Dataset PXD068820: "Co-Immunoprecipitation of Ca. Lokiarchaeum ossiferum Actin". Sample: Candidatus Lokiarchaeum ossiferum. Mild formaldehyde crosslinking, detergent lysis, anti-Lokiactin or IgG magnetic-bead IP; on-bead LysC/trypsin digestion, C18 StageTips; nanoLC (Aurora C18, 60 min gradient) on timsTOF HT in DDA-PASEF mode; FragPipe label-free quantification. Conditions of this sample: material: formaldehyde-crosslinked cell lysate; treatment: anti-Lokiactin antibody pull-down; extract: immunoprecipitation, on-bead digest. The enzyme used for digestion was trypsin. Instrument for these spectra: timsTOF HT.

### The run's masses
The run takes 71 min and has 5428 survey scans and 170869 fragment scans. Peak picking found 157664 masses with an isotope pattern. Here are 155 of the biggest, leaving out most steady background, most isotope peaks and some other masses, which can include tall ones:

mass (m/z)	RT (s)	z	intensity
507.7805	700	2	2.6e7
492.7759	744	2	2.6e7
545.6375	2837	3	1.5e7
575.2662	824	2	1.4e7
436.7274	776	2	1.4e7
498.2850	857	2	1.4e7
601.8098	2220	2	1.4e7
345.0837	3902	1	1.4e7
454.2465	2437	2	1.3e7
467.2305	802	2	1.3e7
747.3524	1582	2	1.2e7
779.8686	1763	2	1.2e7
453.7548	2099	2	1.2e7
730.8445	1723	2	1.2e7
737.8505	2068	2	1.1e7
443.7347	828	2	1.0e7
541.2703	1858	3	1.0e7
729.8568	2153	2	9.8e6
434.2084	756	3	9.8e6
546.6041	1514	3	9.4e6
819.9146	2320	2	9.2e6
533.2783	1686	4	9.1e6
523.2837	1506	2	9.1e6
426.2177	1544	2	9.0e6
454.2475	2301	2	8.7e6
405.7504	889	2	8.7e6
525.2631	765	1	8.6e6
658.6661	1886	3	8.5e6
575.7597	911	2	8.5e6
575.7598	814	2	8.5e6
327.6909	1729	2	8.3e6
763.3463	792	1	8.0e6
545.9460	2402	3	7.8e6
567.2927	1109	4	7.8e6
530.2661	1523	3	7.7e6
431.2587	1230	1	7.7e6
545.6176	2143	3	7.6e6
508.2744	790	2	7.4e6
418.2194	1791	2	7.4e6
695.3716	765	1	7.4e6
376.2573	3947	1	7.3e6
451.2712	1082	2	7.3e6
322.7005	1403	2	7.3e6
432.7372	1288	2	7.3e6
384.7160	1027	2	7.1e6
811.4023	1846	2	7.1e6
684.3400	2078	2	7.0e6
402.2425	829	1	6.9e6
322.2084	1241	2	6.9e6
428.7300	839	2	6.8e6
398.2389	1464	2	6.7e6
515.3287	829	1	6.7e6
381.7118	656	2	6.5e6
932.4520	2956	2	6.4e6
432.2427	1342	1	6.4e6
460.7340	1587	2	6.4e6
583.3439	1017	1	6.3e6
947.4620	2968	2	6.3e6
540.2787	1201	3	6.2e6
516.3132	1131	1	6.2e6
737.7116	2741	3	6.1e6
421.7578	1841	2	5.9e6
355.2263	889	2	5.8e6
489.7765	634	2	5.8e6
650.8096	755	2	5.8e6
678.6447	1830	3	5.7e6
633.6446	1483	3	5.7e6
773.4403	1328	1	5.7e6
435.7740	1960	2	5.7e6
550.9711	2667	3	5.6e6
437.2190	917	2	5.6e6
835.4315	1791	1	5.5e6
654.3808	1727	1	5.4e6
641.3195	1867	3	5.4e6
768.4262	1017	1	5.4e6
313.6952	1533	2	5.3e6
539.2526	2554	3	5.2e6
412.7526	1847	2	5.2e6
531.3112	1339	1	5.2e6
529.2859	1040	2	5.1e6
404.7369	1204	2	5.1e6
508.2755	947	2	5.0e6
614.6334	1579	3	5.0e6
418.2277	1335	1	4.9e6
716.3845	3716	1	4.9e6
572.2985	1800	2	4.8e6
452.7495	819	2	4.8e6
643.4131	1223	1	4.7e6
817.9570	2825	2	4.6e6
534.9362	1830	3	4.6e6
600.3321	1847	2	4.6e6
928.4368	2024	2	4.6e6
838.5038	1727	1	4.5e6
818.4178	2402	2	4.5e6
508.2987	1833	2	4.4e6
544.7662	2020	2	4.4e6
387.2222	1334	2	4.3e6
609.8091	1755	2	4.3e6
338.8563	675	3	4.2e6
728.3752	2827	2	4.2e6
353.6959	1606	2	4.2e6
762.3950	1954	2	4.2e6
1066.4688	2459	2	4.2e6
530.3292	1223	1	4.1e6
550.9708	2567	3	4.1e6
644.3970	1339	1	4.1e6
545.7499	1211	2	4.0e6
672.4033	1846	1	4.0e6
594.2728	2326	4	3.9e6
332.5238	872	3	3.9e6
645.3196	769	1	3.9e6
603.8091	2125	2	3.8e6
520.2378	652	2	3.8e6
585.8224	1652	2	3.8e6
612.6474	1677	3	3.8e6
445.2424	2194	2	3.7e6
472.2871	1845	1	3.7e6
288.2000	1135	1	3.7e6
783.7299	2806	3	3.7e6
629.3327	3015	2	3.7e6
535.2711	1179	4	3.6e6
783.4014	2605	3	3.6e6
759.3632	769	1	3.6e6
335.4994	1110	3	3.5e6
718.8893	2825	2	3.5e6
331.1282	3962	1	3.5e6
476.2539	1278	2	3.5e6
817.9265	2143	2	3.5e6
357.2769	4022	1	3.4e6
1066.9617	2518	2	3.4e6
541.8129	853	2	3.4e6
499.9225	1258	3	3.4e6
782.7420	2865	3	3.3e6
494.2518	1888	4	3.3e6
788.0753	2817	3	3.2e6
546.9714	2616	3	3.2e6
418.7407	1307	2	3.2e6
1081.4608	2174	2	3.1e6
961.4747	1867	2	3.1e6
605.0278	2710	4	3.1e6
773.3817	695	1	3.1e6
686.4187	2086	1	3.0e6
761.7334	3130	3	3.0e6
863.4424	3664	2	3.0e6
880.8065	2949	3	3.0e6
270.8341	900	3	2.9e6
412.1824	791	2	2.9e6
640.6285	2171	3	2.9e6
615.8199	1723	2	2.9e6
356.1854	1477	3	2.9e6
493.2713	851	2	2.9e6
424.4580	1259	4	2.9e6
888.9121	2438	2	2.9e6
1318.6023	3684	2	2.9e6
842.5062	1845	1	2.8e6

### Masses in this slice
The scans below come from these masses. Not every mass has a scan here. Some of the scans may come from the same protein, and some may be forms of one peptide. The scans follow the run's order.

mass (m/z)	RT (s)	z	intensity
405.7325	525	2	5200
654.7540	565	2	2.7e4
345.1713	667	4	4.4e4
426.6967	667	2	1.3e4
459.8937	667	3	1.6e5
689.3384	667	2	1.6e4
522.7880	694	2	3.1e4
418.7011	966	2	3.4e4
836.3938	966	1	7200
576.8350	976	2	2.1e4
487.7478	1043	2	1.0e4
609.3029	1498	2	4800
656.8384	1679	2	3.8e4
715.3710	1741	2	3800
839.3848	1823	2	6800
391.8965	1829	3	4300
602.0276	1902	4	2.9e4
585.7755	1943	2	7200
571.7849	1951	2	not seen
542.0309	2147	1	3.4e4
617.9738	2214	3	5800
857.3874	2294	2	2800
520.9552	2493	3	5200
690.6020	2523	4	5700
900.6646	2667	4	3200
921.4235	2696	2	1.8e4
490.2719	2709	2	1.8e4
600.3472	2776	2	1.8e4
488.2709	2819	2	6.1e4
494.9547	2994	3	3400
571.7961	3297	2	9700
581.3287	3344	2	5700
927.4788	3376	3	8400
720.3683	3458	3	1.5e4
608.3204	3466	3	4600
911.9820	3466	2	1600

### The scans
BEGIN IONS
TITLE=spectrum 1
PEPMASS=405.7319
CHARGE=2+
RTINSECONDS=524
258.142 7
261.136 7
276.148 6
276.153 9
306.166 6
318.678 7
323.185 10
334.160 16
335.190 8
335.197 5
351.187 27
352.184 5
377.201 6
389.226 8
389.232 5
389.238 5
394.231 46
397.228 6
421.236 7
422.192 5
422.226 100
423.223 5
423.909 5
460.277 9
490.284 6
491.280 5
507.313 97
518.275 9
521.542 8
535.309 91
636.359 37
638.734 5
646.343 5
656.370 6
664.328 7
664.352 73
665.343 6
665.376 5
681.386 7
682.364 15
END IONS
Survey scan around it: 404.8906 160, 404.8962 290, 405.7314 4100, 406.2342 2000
Suggested sequence: RGHAIEK
ID confidence: fairly confident
Labelled peaks: 276.153 [y2], 389.238 [y3], 460.277 [y4], 351.187 [b3], 422.226 [b4], 535.309 [b5], 664.352 [b6], 258.142 [y2-H2O], 318.678 [y6-H2O++], 334.160 [b3-NH3], 518.275 [b5-NH3], 646.343 [b6-H2O], 394.231 [a4], 507.313 [a5], 636.359 [a6]

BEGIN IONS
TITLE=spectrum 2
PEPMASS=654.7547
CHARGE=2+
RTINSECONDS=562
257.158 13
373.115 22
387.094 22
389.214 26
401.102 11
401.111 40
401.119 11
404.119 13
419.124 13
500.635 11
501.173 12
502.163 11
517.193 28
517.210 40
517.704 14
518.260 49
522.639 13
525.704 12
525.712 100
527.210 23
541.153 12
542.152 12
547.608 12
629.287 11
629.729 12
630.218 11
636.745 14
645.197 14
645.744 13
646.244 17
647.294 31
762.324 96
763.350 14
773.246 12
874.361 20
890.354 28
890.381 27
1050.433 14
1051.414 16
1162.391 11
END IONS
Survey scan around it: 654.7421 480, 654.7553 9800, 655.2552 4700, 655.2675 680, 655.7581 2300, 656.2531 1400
Suggested sequence: EEC(cam)QDEENQK
ID confidence: confident
Labelled peaks: 389.214 [y3], 518.260 [y4], 647.294 [y5], 762.324 [y6], 890.381 [y7], 1050.433 [y8], 525.712 [y8++], 419.124 [b3], 1162.391 [b9], 629.287 [y5-H2O], 517.193 [y8-NH3++], 401.111 [b3-H2O], 773.246 [b6-H2O], 645.744 [prec-H2O++], 646.244 [prec-NH3++]

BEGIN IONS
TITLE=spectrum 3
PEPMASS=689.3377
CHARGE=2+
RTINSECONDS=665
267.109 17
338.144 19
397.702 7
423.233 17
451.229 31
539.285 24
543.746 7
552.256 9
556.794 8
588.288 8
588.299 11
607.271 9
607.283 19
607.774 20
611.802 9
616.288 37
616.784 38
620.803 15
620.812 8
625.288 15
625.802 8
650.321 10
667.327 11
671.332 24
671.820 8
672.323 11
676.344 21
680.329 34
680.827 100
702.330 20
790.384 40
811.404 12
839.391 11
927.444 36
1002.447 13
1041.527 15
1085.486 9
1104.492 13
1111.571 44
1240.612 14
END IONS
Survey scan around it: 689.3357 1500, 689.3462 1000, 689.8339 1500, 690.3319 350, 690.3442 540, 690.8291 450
Suggested sequence: HEALHNHYTQK
ID confidence: confident
Labelled peaks: 539.285 [y4], 676.344 [y5], 790.384 [y6], 927.444 [y7], 1111.571 [y9], 1240.612 [y10], 620.803 [y10++], 267.109 [b2], 338.144 [b3], 451.229 [b4], 588.288 [b5], 702.330 [b6], 839.391 [b7], 1002.447 [b8], 552.256 [b9++], 616.288 [b10++], 611.802 [y10-H2O++], 1085.486 [b9-H2O], 543.746 [b9-NH3++], 607.283 [b10-H2O++], 607.774 [b10-NH3++], 423.233 [a4], 680.329 [prec-H2O++], 680.827 [prec-NH3++], 616.784 [b10++ iso1]

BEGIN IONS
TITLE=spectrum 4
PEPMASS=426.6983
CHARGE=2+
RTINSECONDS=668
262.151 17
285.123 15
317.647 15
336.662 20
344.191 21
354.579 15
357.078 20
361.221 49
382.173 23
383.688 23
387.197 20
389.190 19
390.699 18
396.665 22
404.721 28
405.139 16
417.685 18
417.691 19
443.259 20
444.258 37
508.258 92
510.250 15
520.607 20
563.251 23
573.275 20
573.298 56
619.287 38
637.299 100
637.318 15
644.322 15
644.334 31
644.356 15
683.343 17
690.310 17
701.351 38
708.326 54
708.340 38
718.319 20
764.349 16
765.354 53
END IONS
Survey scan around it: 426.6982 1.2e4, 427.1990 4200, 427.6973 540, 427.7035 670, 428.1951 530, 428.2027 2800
Suggested sequence: SGAEM(ox)VSR
ID confidence: confident
Labelled peaks: 262.151 [y2], 361.221 [y3], 508.258 [y4], 637.299 [y5], 708.340 [y6], 765.354 [y7], 344.191 [y3-NH3], 444.258 [y4-CH4SO], 573.298 [y5-CH4SO], 619.287 [y5-H2O], 644.334 [y6-CH4SO], 417.691 [prec-H2O++]

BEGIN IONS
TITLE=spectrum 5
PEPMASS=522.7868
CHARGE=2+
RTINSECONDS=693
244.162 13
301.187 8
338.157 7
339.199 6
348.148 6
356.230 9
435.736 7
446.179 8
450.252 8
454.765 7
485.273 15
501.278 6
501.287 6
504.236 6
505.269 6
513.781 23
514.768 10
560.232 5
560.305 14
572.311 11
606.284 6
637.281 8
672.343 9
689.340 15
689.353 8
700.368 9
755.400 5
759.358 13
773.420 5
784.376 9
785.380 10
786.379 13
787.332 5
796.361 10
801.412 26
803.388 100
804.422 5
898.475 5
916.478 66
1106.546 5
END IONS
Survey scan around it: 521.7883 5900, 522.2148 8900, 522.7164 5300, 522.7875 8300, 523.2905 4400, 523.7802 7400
Suggested sequence: KLNESQTPK
ID confidence: leaning
Labelled peaks: 244.162 [y2], 560.305 [y5], 689.353 [y6], 803.388 [y7], 916.478 [y8], 356.230 [b3], 485.273 [b4], 572.311 [b5], 700.368 [b6], 801.412 [b7], 898.475 [b8], 785.380 [y7-H2O], 339.199 [b3-NH3], 784.376 [b7-NH3], 773.420 [a7], 513.781 [prec-H2O++]

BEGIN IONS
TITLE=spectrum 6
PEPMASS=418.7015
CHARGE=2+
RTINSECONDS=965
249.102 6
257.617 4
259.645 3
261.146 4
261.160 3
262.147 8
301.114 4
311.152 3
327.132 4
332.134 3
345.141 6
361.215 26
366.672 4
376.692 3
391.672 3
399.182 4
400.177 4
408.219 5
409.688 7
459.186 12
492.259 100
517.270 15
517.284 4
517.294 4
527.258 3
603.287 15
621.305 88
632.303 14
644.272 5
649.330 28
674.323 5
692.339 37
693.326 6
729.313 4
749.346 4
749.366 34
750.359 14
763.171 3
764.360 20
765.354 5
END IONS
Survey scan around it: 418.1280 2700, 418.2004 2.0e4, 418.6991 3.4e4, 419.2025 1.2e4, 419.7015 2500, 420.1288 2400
Relative to scan 4, this peptide measures about 15.99 Da lighter. Shared peaks include that scan's y2 and y3. Shifted by that mass: scan 4's y4 to 492.259, y5 to 621.305, y6 to 692.339, y7 to 749.366.
Suggested sequence: SGAEMVSR
ID confidence: confident
Labelled peaks: 262.147 [y2], 361.215 [y3], 492.259 [y4], 621.305 [y5], 311.152 [y5++], 692.339 [y6], 749.366 [y7], 345.141 [b4], 603.287 [y5-H2O], 674.323 [y6-H2O], 366.672 [y7-NH3++], 327.132 [b4-H2O], 644.272 [b7-H2O], 409.688 [prec-H2O++]

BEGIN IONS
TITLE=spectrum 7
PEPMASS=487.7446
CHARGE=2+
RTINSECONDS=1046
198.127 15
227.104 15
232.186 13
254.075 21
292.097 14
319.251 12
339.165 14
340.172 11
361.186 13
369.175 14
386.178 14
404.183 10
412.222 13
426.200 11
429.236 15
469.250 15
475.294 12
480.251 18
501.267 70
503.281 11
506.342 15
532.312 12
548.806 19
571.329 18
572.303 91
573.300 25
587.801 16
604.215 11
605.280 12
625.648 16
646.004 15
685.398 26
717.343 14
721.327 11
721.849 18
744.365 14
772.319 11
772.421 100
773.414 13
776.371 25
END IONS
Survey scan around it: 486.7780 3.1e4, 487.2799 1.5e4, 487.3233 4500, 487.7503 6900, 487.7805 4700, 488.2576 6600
Suggested sequence: DSSLAPEQK
ID confidence: confident
Labelled peaks: 501.267 [y4], 572.303 [y5], 685.398 [y6], 772.421 [y7], 426.200 [internal-APEQ]

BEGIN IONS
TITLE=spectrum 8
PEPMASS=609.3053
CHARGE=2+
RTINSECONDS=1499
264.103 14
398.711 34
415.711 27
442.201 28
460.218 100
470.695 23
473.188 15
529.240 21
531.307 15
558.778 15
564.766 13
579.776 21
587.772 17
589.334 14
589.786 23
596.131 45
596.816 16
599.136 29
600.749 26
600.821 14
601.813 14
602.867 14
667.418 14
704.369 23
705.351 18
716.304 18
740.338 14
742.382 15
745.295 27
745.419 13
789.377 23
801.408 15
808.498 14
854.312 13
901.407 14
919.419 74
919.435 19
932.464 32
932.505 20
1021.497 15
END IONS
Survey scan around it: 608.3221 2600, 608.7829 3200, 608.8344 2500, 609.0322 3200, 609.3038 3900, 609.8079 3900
Suggested sequence: TPSDLDSNQLK
ID confidence: fairly confident
Labelled peaks: 589.334 [y5], 704.369 [y6], 932.464 [y8], 558.778 [y10++], 716.304 [b7]

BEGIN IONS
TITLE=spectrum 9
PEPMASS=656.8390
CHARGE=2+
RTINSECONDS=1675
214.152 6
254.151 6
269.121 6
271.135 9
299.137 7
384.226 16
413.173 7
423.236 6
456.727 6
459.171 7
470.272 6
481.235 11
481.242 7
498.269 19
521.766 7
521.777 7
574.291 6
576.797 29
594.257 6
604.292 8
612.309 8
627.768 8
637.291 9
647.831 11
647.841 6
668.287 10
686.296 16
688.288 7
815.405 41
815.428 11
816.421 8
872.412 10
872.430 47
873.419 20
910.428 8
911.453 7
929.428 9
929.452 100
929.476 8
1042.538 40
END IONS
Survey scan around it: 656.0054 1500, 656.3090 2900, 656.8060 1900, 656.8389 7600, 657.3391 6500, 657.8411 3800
Suggested sequence: AAQIGGPSGGC(cam)IPK
ID confidence: fairly confident
Labelled peaks: 574.291 [y5], 815.405 [y8], 872.430 [y9], 929.452 [y10], 1042.538 [y11], 521.766 [y11++], 271.135 [b3], 384.226 [b4], 498.269 [b6], 911.453 [y10-H2O], 576.797 [y12-H2O++], 612.309 [y13-H2O++], 423.236 [b5-H2O], 481.242 [b6-NH3], 470.272 [a6], 647.831 [prec-H2O++], 299.137 [internal-GGPS]

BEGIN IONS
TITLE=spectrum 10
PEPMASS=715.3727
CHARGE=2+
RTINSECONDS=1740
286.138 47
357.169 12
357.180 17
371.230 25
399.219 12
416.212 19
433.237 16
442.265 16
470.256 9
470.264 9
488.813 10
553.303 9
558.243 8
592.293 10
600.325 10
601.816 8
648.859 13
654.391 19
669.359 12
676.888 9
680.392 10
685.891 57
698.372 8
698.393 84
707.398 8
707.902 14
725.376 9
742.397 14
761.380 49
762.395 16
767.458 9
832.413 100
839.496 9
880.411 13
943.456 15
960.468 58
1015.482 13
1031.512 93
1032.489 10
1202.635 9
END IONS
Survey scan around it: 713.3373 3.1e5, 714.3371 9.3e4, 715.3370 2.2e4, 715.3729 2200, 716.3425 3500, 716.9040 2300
Suggested sequence: LDGLAQADNVQTGK
ID confidence: fairly confident
Labelled peaks: 433.237 [y4], 761.380 [y7], 832.413 [y8], 960.468 [y9], 1031.512 [y10], 286.138 [b3], 399.219 [b4], 470.264 [b5], 669.359 [b7], 416.212 [y4-NH3], 943.456 [y9-NH3], 880.411 [b9-H2O], 371.230 [a4], 442.265 [a5]

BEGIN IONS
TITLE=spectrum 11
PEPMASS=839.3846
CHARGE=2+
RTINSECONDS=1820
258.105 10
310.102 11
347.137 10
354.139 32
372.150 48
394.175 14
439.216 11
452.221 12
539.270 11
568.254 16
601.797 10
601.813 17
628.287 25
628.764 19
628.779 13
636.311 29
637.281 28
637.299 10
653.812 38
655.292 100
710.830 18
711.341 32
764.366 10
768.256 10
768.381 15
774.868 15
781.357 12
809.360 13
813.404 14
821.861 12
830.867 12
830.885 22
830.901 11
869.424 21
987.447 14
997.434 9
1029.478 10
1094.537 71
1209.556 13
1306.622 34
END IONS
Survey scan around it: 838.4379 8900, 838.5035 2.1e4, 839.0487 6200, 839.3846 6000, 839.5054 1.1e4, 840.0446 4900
Suggested sequence: EQNPDPQTISEYEK
ID confidence: confident
Labelled peaks: 439.216 [y3], 568.254 [y4], 655.292 [y5], 768.381 [y6], 869.424 [y7], 1094.537 [y9], 1209.556 [y10], 1306.622 [y11], 653.812 [y11++], 710.830 [y12++], 774.868 [y13++], 258.105 [b2], 372.150 [b3], 637.281 [y5-H2O], 354.139 [b3-H2O], 830.867 [prec-NH3++]

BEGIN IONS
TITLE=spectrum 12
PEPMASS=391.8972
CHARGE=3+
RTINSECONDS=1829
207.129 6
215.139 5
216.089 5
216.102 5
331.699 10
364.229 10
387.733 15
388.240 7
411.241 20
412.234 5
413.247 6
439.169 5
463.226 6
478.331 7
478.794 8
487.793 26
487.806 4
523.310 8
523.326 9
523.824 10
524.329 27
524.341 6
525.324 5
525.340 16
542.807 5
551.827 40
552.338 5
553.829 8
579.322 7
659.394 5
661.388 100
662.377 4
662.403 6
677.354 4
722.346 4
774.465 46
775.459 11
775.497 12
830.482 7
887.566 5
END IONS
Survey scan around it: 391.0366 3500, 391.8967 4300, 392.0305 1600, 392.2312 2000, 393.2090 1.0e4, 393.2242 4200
Suggested sequence: AGASIIHLHVR
ID confidence: confident
Labelled peaks: 411.241 [y3], 524.329 [y4], 661.388 [y5], 774.465 [y6], 387.733 [y6++], 887.566 [y7], 487.793 [y8++], 523.310 [y9++], 551.827 [y10++], 478.794 [y8-H2O++], 542.807 [y10-H2O++], 364.229 [internal-IIH]

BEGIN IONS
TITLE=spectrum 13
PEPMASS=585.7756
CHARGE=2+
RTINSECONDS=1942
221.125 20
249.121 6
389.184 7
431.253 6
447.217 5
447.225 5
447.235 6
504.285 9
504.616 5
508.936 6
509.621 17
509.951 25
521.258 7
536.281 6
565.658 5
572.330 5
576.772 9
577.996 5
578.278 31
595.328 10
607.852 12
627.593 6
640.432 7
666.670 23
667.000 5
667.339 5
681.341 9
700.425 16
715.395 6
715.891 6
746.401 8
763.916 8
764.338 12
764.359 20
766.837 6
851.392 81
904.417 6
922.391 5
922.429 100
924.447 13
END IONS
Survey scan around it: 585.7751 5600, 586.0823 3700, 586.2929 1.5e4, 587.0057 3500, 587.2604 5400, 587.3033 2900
Suggested sequence: TFASWGTEGSK
ID confidence: confident
Labelled peaks: 521.258 [y5], 578.278 [y6], 764.359 [y7], 851.392 [y8], 922.429 [y9], 249.121 [b2], 904.417 [y9-H2O], 389.184 [b4-H2O], 576.772 [prec-H2O++]

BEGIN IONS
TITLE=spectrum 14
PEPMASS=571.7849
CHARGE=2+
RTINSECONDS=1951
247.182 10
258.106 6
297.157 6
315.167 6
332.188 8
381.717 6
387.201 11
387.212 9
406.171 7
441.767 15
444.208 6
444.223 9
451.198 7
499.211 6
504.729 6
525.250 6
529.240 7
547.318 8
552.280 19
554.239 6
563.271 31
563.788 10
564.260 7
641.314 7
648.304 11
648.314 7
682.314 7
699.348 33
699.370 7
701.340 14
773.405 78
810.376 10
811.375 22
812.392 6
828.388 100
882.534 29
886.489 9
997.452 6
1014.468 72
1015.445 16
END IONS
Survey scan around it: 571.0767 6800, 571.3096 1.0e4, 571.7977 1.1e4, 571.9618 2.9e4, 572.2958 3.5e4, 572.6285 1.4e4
Suggested sequence: KWEFGYNAK
ID confidence: confident
Labelled peaks: 332.188 [y3], 552.280 [y5], 699.348 [y6], 828.388 [y7], 1014.468 [y8], 444.223 [b3], 648.314 [b5], 811.375 [b6], 315.167 [y3-NH3], 682.314 [y6-NH3], 810.376 [y7-H2O], 997.452 [y8-NH3], 563.271 [prec-NH3++], 406.171 [internal-GYNA]

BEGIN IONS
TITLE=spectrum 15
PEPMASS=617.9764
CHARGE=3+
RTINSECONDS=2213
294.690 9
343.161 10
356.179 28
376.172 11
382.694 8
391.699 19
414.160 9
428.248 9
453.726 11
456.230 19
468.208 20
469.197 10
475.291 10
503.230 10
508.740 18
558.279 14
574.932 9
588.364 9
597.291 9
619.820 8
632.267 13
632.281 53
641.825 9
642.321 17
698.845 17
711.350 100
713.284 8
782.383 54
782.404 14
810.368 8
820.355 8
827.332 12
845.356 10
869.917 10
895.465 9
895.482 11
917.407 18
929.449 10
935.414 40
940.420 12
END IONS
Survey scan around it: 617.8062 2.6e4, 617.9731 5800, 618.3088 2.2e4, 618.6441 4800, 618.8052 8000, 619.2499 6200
Suggested sequence: IDNLNC(cam)NLLAPGTHSGR
ID confidence: confident
Labelled peaks: 456.230 [y4], 711.350 [y7], 356.179 [y7++], 782.383 [y8], 391.699 [y8++], 895.482 [y9], 641.825 [y12++], 698.845 [y13++], 869.917 [y16++], 343.161 [b3], 382.694 [y8-H2O++], 713.284 [b6-NH3], 827.332 [b7-NH3], 940.420 [b8-NH3]

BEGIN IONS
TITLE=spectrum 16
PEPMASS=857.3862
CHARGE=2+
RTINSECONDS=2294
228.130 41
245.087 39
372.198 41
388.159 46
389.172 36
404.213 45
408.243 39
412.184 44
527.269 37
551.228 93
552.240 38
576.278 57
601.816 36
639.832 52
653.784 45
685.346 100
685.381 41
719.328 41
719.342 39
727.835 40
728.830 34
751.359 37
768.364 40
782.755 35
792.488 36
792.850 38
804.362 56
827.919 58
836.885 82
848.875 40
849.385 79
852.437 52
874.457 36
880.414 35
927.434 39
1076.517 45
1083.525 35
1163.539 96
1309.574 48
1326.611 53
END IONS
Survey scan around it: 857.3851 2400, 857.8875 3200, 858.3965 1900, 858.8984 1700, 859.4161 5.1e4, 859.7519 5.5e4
Suggested sequence: MQQYSDSLDELEQK
ID confidence: fairly confident
Labelled peaks: 404.213 [y3], 874.457 [y7], 1076.517 [y9], 1163.539 [y10], 1326.611 [y11], 727.835 [y12++], 388.159 [b3], 551.228 [b4], 1309.574 [y11-NH3], 719.328 [y12-NH3++], 848.875 [prec-NH3++], 849.385 [prec-NH3++ iso1]

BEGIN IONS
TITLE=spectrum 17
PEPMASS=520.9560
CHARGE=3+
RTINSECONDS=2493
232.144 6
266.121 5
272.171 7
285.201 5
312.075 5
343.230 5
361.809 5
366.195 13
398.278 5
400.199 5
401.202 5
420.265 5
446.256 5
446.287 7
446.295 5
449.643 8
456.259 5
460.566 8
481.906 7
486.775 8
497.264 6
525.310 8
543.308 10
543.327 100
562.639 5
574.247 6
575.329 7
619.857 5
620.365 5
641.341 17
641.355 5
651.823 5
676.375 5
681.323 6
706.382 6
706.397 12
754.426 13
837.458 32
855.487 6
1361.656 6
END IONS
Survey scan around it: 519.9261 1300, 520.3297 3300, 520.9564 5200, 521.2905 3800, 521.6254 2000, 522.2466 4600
Suggested sequence: YVHQILTYPTLGR
ID confidence: confident
Labelled peaks: 232.144 [y2], 543.327 [y5], 272.171 [y5++], 706.382 [y6], 400.199 [b3], 641.341 [b5], 754.426 [b6], 855.487 [b7], 525.310 [y5-H2O], 641.355 [y11-NH3++], 837.458 [b7-H2O]

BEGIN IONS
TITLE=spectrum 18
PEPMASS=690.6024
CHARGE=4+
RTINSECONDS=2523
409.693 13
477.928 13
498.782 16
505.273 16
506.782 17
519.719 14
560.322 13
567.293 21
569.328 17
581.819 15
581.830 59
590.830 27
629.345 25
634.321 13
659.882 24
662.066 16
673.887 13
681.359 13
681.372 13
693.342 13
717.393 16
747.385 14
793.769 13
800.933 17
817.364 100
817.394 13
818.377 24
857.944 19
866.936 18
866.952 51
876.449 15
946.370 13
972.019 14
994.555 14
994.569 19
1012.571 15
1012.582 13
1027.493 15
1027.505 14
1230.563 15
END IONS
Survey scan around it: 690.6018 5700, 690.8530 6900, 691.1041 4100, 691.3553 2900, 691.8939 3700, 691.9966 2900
Suggested sequence: KFDPYTGKPVNIAVSDPLPNNSEEK
ID confidence: tentative
Labelled peaks: 817.364 [y7], 1027.505 [y9], 567.293 [b10++], 477.928 [b13+++], 866.952 [b16++], 972.019 [b18++], 800.933 [b15-NH3++], 857.944 [b16-H2O++]

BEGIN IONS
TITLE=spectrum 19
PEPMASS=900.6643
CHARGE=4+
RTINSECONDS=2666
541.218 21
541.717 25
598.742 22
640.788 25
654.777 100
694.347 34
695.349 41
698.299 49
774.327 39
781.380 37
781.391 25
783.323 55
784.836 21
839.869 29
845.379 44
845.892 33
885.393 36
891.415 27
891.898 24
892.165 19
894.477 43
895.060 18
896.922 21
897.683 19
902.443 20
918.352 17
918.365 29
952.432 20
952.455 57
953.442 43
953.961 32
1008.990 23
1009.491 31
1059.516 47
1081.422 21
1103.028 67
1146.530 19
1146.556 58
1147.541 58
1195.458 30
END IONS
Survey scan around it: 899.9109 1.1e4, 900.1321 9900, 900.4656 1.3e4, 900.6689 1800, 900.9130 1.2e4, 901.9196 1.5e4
Suggested sequence: TPQNSADCTYNLSSTLTLTSTQYNSHKEYTCK
ID confidence: fairly confident
Labelled peaks: 845.379 [y14++], 952.455 [y16++], 1008.990 [y17++], 1059.516 [y18++], 1103.028 [y19++], 1146.556 [y20++], 918.365 [b9], 1081.422 [b10], 1195.458 [b11], 891.415 [y7-NH3], 1009.491 [y17++ iso1]

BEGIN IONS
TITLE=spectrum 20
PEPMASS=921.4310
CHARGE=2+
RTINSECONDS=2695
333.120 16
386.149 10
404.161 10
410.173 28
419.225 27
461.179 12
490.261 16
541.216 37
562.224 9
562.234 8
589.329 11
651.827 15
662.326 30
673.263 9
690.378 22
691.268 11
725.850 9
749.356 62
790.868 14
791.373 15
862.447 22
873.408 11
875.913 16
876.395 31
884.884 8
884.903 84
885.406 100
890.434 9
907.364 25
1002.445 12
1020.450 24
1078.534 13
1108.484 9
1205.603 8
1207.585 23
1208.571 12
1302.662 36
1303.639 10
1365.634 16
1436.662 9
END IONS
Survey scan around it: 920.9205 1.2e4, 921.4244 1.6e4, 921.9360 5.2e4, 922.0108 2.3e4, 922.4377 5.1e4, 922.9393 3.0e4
Suggested sequence: unassigned
Several fragments fit a peptide of similar m/z: VYM(ox)MPDGETITVSVER/2 at m/z 921.93, with 410.173 [b3], 490.261 [y4], 541.216 [b4], 589.329 [y5], 690.378 [y6], 1205.603 [y11], 1302.662 [y12]

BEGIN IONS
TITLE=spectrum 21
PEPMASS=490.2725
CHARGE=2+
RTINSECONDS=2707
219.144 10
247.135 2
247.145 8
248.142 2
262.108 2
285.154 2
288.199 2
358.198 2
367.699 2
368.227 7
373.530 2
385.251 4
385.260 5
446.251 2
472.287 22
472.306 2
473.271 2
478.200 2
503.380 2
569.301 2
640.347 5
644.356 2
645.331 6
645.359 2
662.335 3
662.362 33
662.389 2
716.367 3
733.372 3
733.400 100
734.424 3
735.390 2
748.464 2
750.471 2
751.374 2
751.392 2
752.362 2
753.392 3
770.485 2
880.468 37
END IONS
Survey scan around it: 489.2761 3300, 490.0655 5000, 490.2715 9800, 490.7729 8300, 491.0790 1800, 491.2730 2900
Suggested sequence: VFAW(kyn)SPIR
ID confidence: fairly confident
Labelled peaks: 288.199 [y2], 385.260 [y3], 472.287 [y4], 662.362 [y5], 733.400 [y6], 880.468 [y7], 247.145 [b2], 368.227 [y3-NH3], 644.356 [y5-H2O], 645.331 [y5-NH3], 716.367 [y6-NH3], 358.198 [y6-H2O++]

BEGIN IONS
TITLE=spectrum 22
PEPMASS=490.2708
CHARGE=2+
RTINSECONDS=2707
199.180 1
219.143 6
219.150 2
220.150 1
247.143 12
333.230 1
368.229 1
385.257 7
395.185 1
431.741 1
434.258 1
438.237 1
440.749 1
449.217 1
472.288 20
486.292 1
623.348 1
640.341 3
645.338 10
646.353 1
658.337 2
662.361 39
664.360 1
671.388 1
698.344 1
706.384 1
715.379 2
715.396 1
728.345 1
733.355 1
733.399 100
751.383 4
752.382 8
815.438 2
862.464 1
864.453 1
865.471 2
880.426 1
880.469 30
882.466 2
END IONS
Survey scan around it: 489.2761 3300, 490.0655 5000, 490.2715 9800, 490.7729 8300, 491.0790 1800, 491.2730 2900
Same precursor as scan 21 and at about the same time. The peaks in common include scan 21's b2, y3, y4, y5, y6 and y7.
Suggested sequence: VFAW(kyn)SPIR
ID confidence: fairly confident
Labelled peaks: 385.257 [y3], 472.288 [y4], 662.361 [y5], 733.399 [y6], 880.469 [y7], 247.143 [b2], 368.229 [y3-NH3], 645.338 [y5-NH3], 862.464 [y7-H2O], 219.150 [a2]

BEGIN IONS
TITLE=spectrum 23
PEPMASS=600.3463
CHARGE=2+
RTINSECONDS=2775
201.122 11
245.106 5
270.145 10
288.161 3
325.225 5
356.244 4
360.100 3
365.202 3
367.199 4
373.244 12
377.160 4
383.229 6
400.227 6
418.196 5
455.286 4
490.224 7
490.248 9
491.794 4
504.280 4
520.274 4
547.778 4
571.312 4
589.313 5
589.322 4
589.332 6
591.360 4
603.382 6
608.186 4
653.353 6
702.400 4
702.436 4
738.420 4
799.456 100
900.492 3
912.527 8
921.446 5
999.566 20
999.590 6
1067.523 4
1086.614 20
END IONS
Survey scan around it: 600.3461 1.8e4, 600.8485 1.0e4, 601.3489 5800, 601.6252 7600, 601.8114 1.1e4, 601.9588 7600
Suggested sequence: ISSLPIVIDDK
ID confidence: confident
Labelled peaks: 377.160 [y3], 490.248 [y4], 589.322 [y5], 702.400 [y6], 799.456 [y7], 400.227 [y7++], 912.527 [y8], 999.566 [y9], 1086.614 [y10], 201.122 [b2], 288.161 [b3], 571.312 [y5-H2O], 270.145 [b3-H2O], 383.229 [b4-H2O]

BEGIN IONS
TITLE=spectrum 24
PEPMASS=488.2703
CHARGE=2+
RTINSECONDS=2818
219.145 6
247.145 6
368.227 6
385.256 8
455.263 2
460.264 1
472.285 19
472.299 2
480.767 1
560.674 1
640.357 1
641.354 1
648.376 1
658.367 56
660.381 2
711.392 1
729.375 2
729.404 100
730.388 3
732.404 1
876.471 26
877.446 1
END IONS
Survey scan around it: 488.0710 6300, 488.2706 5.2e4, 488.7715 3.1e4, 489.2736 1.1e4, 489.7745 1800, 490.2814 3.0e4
Relative to scan 22, this peptide measures about 4.00 Da lighter. Shared peaks include scan 22's b2, y3 and y4. Moved by the same mass: that scan's y5 to 658.367, y6 to 729.404, y7 to 876.471.
Suggested sequence: VFAWSPIR
ID confidence: confident
Labelled peaks: 385.256 [y3], 472.285 [y4], 658.367 [y5], 729.404 [y6], 876.471 [y7], 247.145 [b2], 368.227 [y3-NH3], 455.263 [y4-NH3], 640.357 [y5-H2O], 711.392 [y6-H2O]

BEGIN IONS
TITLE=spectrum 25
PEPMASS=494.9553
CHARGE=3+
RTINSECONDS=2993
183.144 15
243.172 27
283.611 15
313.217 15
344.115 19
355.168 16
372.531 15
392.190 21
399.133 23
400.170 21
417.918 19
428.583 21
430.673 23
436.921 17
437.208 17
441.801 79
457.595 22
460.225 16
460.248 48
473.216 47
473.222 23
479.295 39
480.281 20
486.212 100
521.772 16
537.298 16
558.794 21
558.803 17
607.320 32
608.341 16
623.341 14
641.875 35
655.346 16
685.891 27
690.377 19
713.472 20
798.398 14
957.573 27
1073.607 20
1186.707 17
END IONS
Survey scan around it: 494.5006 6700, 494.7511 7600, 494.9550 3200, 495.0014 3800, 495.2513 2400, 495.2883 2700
Suggested sequence: LSPLDPFIDKPIK
ID confidence: fairly confident
Labelled peaks: 243.172 [y4++], 957.573 [y8], 479.295 [y8++], 641.875 [y11++], 623.341 [b6]

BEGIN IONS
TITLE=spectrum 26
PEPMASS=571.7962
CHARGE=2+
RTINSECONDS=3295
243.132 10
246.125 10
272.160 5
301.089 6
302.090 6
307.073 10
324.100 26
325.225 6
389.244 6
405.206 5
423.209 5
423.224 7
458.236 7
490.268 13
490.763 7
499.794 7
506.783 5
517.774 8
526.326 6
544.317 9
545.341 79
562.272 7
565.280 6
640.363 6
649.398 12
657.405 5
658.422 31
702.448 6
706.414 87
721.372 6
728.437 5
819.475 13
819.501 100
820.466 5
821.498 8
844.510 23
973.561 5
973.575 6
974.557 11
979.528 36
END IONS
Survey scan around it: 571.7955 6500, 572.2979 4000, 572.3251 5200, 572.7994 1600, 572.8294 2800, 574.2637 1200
Suggested sequence: YC(cam)LGLLEFK
ID confidence: confident
Labelled peaks: 423.224 [y3], 649.398 [y5], 706.414 [y6], 819.501 [y7], 979.528 [y8], 490.268 [y8++], 324.100 [b2], 243.132 [internal-LE]

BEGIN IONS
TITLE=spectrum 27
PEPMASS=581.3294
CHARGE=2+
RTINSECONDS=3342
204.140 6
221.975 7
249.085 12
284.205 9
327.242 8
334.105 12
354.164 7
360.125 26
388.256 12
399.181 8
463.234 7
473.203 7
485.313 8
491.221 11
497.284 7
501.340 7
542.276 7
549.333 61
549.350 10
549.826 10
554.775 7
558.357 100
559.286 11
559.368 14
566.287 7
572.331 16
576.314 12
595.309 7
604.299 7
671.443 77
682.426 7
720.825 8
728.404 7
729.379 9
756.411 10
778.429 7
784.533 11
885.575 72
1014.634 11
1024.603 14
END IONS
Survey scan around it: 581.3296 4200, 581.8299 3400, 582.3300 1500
Suggested sequence: unknown

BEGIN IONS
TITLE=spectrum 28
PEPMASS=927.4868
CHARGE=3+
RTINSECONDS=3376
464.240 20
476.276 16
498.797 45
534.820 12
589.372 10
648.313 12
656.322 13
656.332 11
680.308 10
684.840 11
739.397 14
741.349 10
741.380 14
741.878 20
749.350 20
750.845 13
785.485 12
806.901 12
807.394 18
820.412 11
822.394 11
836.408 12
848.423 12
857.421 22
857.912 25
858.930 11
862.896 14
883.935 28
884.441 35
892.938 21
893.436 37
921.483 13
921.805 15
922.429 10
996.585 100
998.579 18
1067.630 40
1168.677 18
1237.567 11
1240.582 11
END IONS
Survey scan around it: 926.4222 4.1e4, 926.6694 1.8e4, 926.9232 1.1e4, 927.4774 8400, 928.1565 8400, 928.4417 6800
Suggested sequence: LSHVIQDTSLC(cam)GLGMTAPNPVLSTLR
ID confidence: fairly confident
Labelled peaks: 476.276 [y4], 589.372 [y5], 785.485 [y7], 996.585 [y9], 498.797 [y9++], 1067.630 [y10], 1168.677 [y11], 656.322 [b12++], 741.380 [b14++], 806.901 [b15++], 857.421 [b16++], 892.938 [b17++], 1237.567 [b11-NH3], 848.423 [b16-H2O++], 883.935 [b17-H2O++], 884.441 [b17-NH3++], 921.483 [prec-H2O+++], 921.805 [prec-NH3+++], 741.878 [b14++ iso1], 893.436 [b17++ iso1]

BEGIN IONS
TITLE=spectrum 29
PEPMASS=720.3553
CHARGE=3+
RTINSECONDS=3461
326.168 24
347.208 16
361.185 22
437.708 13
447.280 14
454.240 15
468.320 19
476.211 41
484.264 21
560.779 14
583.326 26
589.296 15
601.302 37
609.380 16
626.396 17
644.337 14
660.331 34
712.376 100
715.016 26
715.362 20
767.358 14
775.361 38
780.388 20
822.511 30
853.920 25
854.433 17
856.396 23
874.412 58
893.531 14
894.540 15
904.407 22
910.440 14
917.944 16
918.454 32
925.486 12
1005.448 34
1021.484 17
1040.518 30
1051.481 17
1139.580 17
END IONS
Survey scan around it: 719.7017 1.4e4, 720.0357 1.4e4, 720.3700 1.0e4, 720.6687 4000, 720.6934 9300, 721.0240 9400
Suggested sequence: ILLQGTPVAQ(deam)MTEDAIDGER picked at isotope +1
ID confidence: leaning
Labelled peaks: 361.185 [y3], 476.211 [y4], 589.296 [y5], 660.331 [y6], 775.361 [y7], 904.407 [y8], 1005.448 [y9], 468.320 [b4], 626.396 [b6], 822.511 [b8]

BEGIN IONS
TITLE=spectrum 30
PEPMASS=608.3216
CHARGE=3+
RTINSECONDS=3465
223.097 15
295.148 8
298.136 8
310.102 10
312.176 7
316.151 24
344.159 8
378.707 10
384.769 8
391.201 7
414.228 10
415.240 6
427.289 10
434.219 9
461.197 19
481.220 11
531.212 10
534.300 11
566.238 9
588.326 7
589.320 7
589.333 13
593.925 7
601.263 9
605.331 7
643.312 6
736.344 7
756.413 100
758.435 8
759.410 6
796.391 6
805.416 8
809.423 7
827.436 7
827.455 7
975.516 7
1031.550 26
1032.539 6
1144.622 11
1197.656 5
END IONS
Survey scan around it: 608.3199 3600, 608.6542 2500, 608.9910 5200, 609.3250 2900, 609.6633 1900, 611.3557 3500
Suggested sequence: SIDISYLGFAPALYHR
ID confidence: fairly confident
Labelled peaks: 312.176 [y2], 588.326 [y4], 756.413 [y6], 378.707 [y6++], 827.455 [y7], 414.228 [y7++], 1031.550 [y9], 1144.622 [y10], 316.151 [b3], 295.148 [y2-NH3], 298.136 [b3-H2O]

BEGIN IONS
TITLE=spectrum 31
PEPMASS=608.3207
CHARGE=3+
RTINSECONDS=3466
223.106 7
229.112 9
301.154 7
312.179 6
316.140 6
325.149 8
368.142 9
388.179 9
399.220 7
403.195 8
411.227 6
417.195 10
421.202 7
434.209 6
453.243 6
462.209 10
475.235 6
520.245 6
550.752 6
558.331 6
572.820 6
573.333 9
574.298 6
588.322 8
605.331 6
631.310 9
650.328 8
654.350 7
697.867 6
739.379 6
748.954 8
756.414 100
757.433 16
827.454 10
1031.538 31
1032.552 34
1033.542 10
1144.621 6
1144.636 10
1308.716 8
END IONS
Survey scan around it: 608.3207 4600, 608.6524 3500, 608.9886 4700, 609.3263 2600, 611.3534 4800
Same precursor as scan 30 and at about the same time. The peaks in common include that scan's y2, y4, y6, y7, y9 and y10.
Suggested sequence: SIDISYLGFAPALYHR
ID confidence: confident
Labelled peaks: 312.179 [y2], 475.235 [y3], 588.322 [y4], 756.414 [y6], 827.454 [y7], 1031.538 [y9], 1144.621 [y10], 572.820 [y10++], 654.350 [y11++], 697.867 [y12++], 739.379 [y6-NH3], 411.227 [b4-H2O]

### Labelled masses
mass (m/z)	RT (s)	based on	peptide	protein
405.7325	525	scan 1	RGHAIEK	rpl4
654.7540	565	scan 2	EEC(cam)QDEENQK	C3 of Bos taurus, a contaminant
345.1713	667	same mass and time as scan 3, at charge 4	HEALHNHYTQK	-
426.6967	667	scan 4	SGAEM(ox)VSR	Archaeal histone A (A0ABY6HTI7)
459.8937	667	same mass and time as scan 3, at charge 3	HEALHNHYTQK	-
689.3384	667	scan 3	HEALHNHYTQK	-
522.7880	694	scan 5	KLNESQTPK (uncertain)	-
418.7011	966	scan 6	SGAEMVSR	Archaeal histone A (A0ABY6HTI7)
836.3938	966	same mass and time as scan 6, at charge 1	SGAEMVSR	Archaeal histone A (A0ABY6HTI7)
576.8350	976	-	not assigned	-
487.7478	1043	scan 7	DSSLAPEQK	Uncharacterized protein (A0ABY6HZA1)
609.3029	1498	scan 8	TPSDLDSNQLK	Chromosome partition protein Smc (A0ABY6HT64)
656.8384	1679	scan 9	AAQIGGPSGGC(cam)IPK	4Fe-4S ferredoxin-type domain-containing protein (A0ABY6HN34)
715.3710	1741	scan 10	LDGLAQADNVQTGK	Glutamine synthetase (A0ABY6HRL2)
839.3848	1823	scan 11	EQNPDPQTISEYEK	Uncharacterized protein (A0ABY6HX40)
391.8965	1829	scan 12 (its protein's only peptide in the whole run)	AGASIIHLHVR	3-keto-5-aminohexanoate cleavage protein (A0ABY6HS27) (rests on one peptide)
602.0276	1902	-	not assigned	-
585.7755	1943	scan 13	TFASWGTEGSK	4Fe-4S ferredoxin-type domain-containing protein (A0ABY6HN34)
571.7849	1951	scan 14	KWEFGYNAK	4Fe-4S ferredoxin-type domain-containing protein (A0ABY6HN34)
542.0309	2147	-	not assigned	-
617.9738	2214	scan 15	IDNLNC(cam)NLLAPGTHSGR	rpl4
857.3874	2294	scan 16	MQQYSDSLDELEQK	Chromosome partition protein Smc (A0ABY6HT64)
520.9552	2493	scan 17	YVHQILTYPTLGR	PhoU domain-containing protein (A0ABY6HU34)
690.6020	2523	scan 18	KFDPYTGKPVNIAVSDPLPNNSEEK (uncertain)	Uncharacterized protein (A0ABY6HX40), if the peptide is right
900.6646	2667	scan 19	TPQNSADCTYNLSSTLTLTSTQYNSHKEYTCK	-
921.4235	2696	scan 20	not assigned	-
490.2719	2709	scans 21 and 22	VFAW(kyn)SPIR	Archaeal histone A (A0ABY6HTI7)
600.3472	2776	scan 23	ISSLPIVIDDK	rpl4
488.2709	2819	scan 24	VFAWSPIR	Archaeal histone A (A0ABY6HTI7)
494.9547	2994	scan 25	LSPLDPFIDKPIK	Uncharacterized protein (A0ABY6HZA1)
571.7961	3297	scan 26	YC(cam)LGLLEFK	4Fe-4S ferredoxin-type domain-containing protein (A0ABY6HN34)
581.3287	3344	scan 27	not assigned	-
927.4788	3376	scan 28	LSHVIQDTSLC(cam)GLGMTAPNPVLSTLR	4Fe-4S ferredoxin-type domain-containing protein (A0ABY6HN34)
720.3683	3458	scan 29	ILLQGTPVAQ(deam)MTEDAIDGER picked at isotope +1 (uncertain)	C3 of Bos taurus, a contaminant, if the peptide is right
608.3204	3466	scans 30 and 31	SIDISYLGFAPALYHR	ABC transporter substrate-binding protein (A0ABY6HYV7)
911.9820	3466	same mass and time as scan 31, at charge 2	SIDISYLGFAPALYHR	ABC transporter substrate-binding protein (A0ABY6HYV7)

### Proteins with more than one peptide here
- Scans 1, 15 and 23: 3 peptides of Large ribosomal subunit protein uL4 (rpl4, A0ABY6HSE1). These scans cover residues 139-156 and 231-247 of its 265 residues.
- Scans 4, 6, 21, 22 and 24: 2 peptides of Archaeal histone A (NEF87_003109, A0ABY6HTI7). These scans cover residues 3-10 and 16-23 of its 69 residues.
- Scans 7 and 25: 2 peptides of Uncharacterized protein (NEF87_003947, A0ABY6HZA1). These scans cover residues 150-162 and 364-372 of its 468 residues.
- Scans 8 and 16: 2 peptides of Chromosome partition protein Smc (NEF87_002997, A0ABY6HT64). These scans cover residues 25-35 and 62-75 of its 411 residues.
- Scans 9, 13, 14, 26 and 28: 5 peptides of 4Fe-4S ferredoxin-type domain-containing protein (NEF87_001208, A0ABY6HN34). These scans cover residues 214-222, 378-388, 431-444, 536-561 and 580-588 of its 642 residues.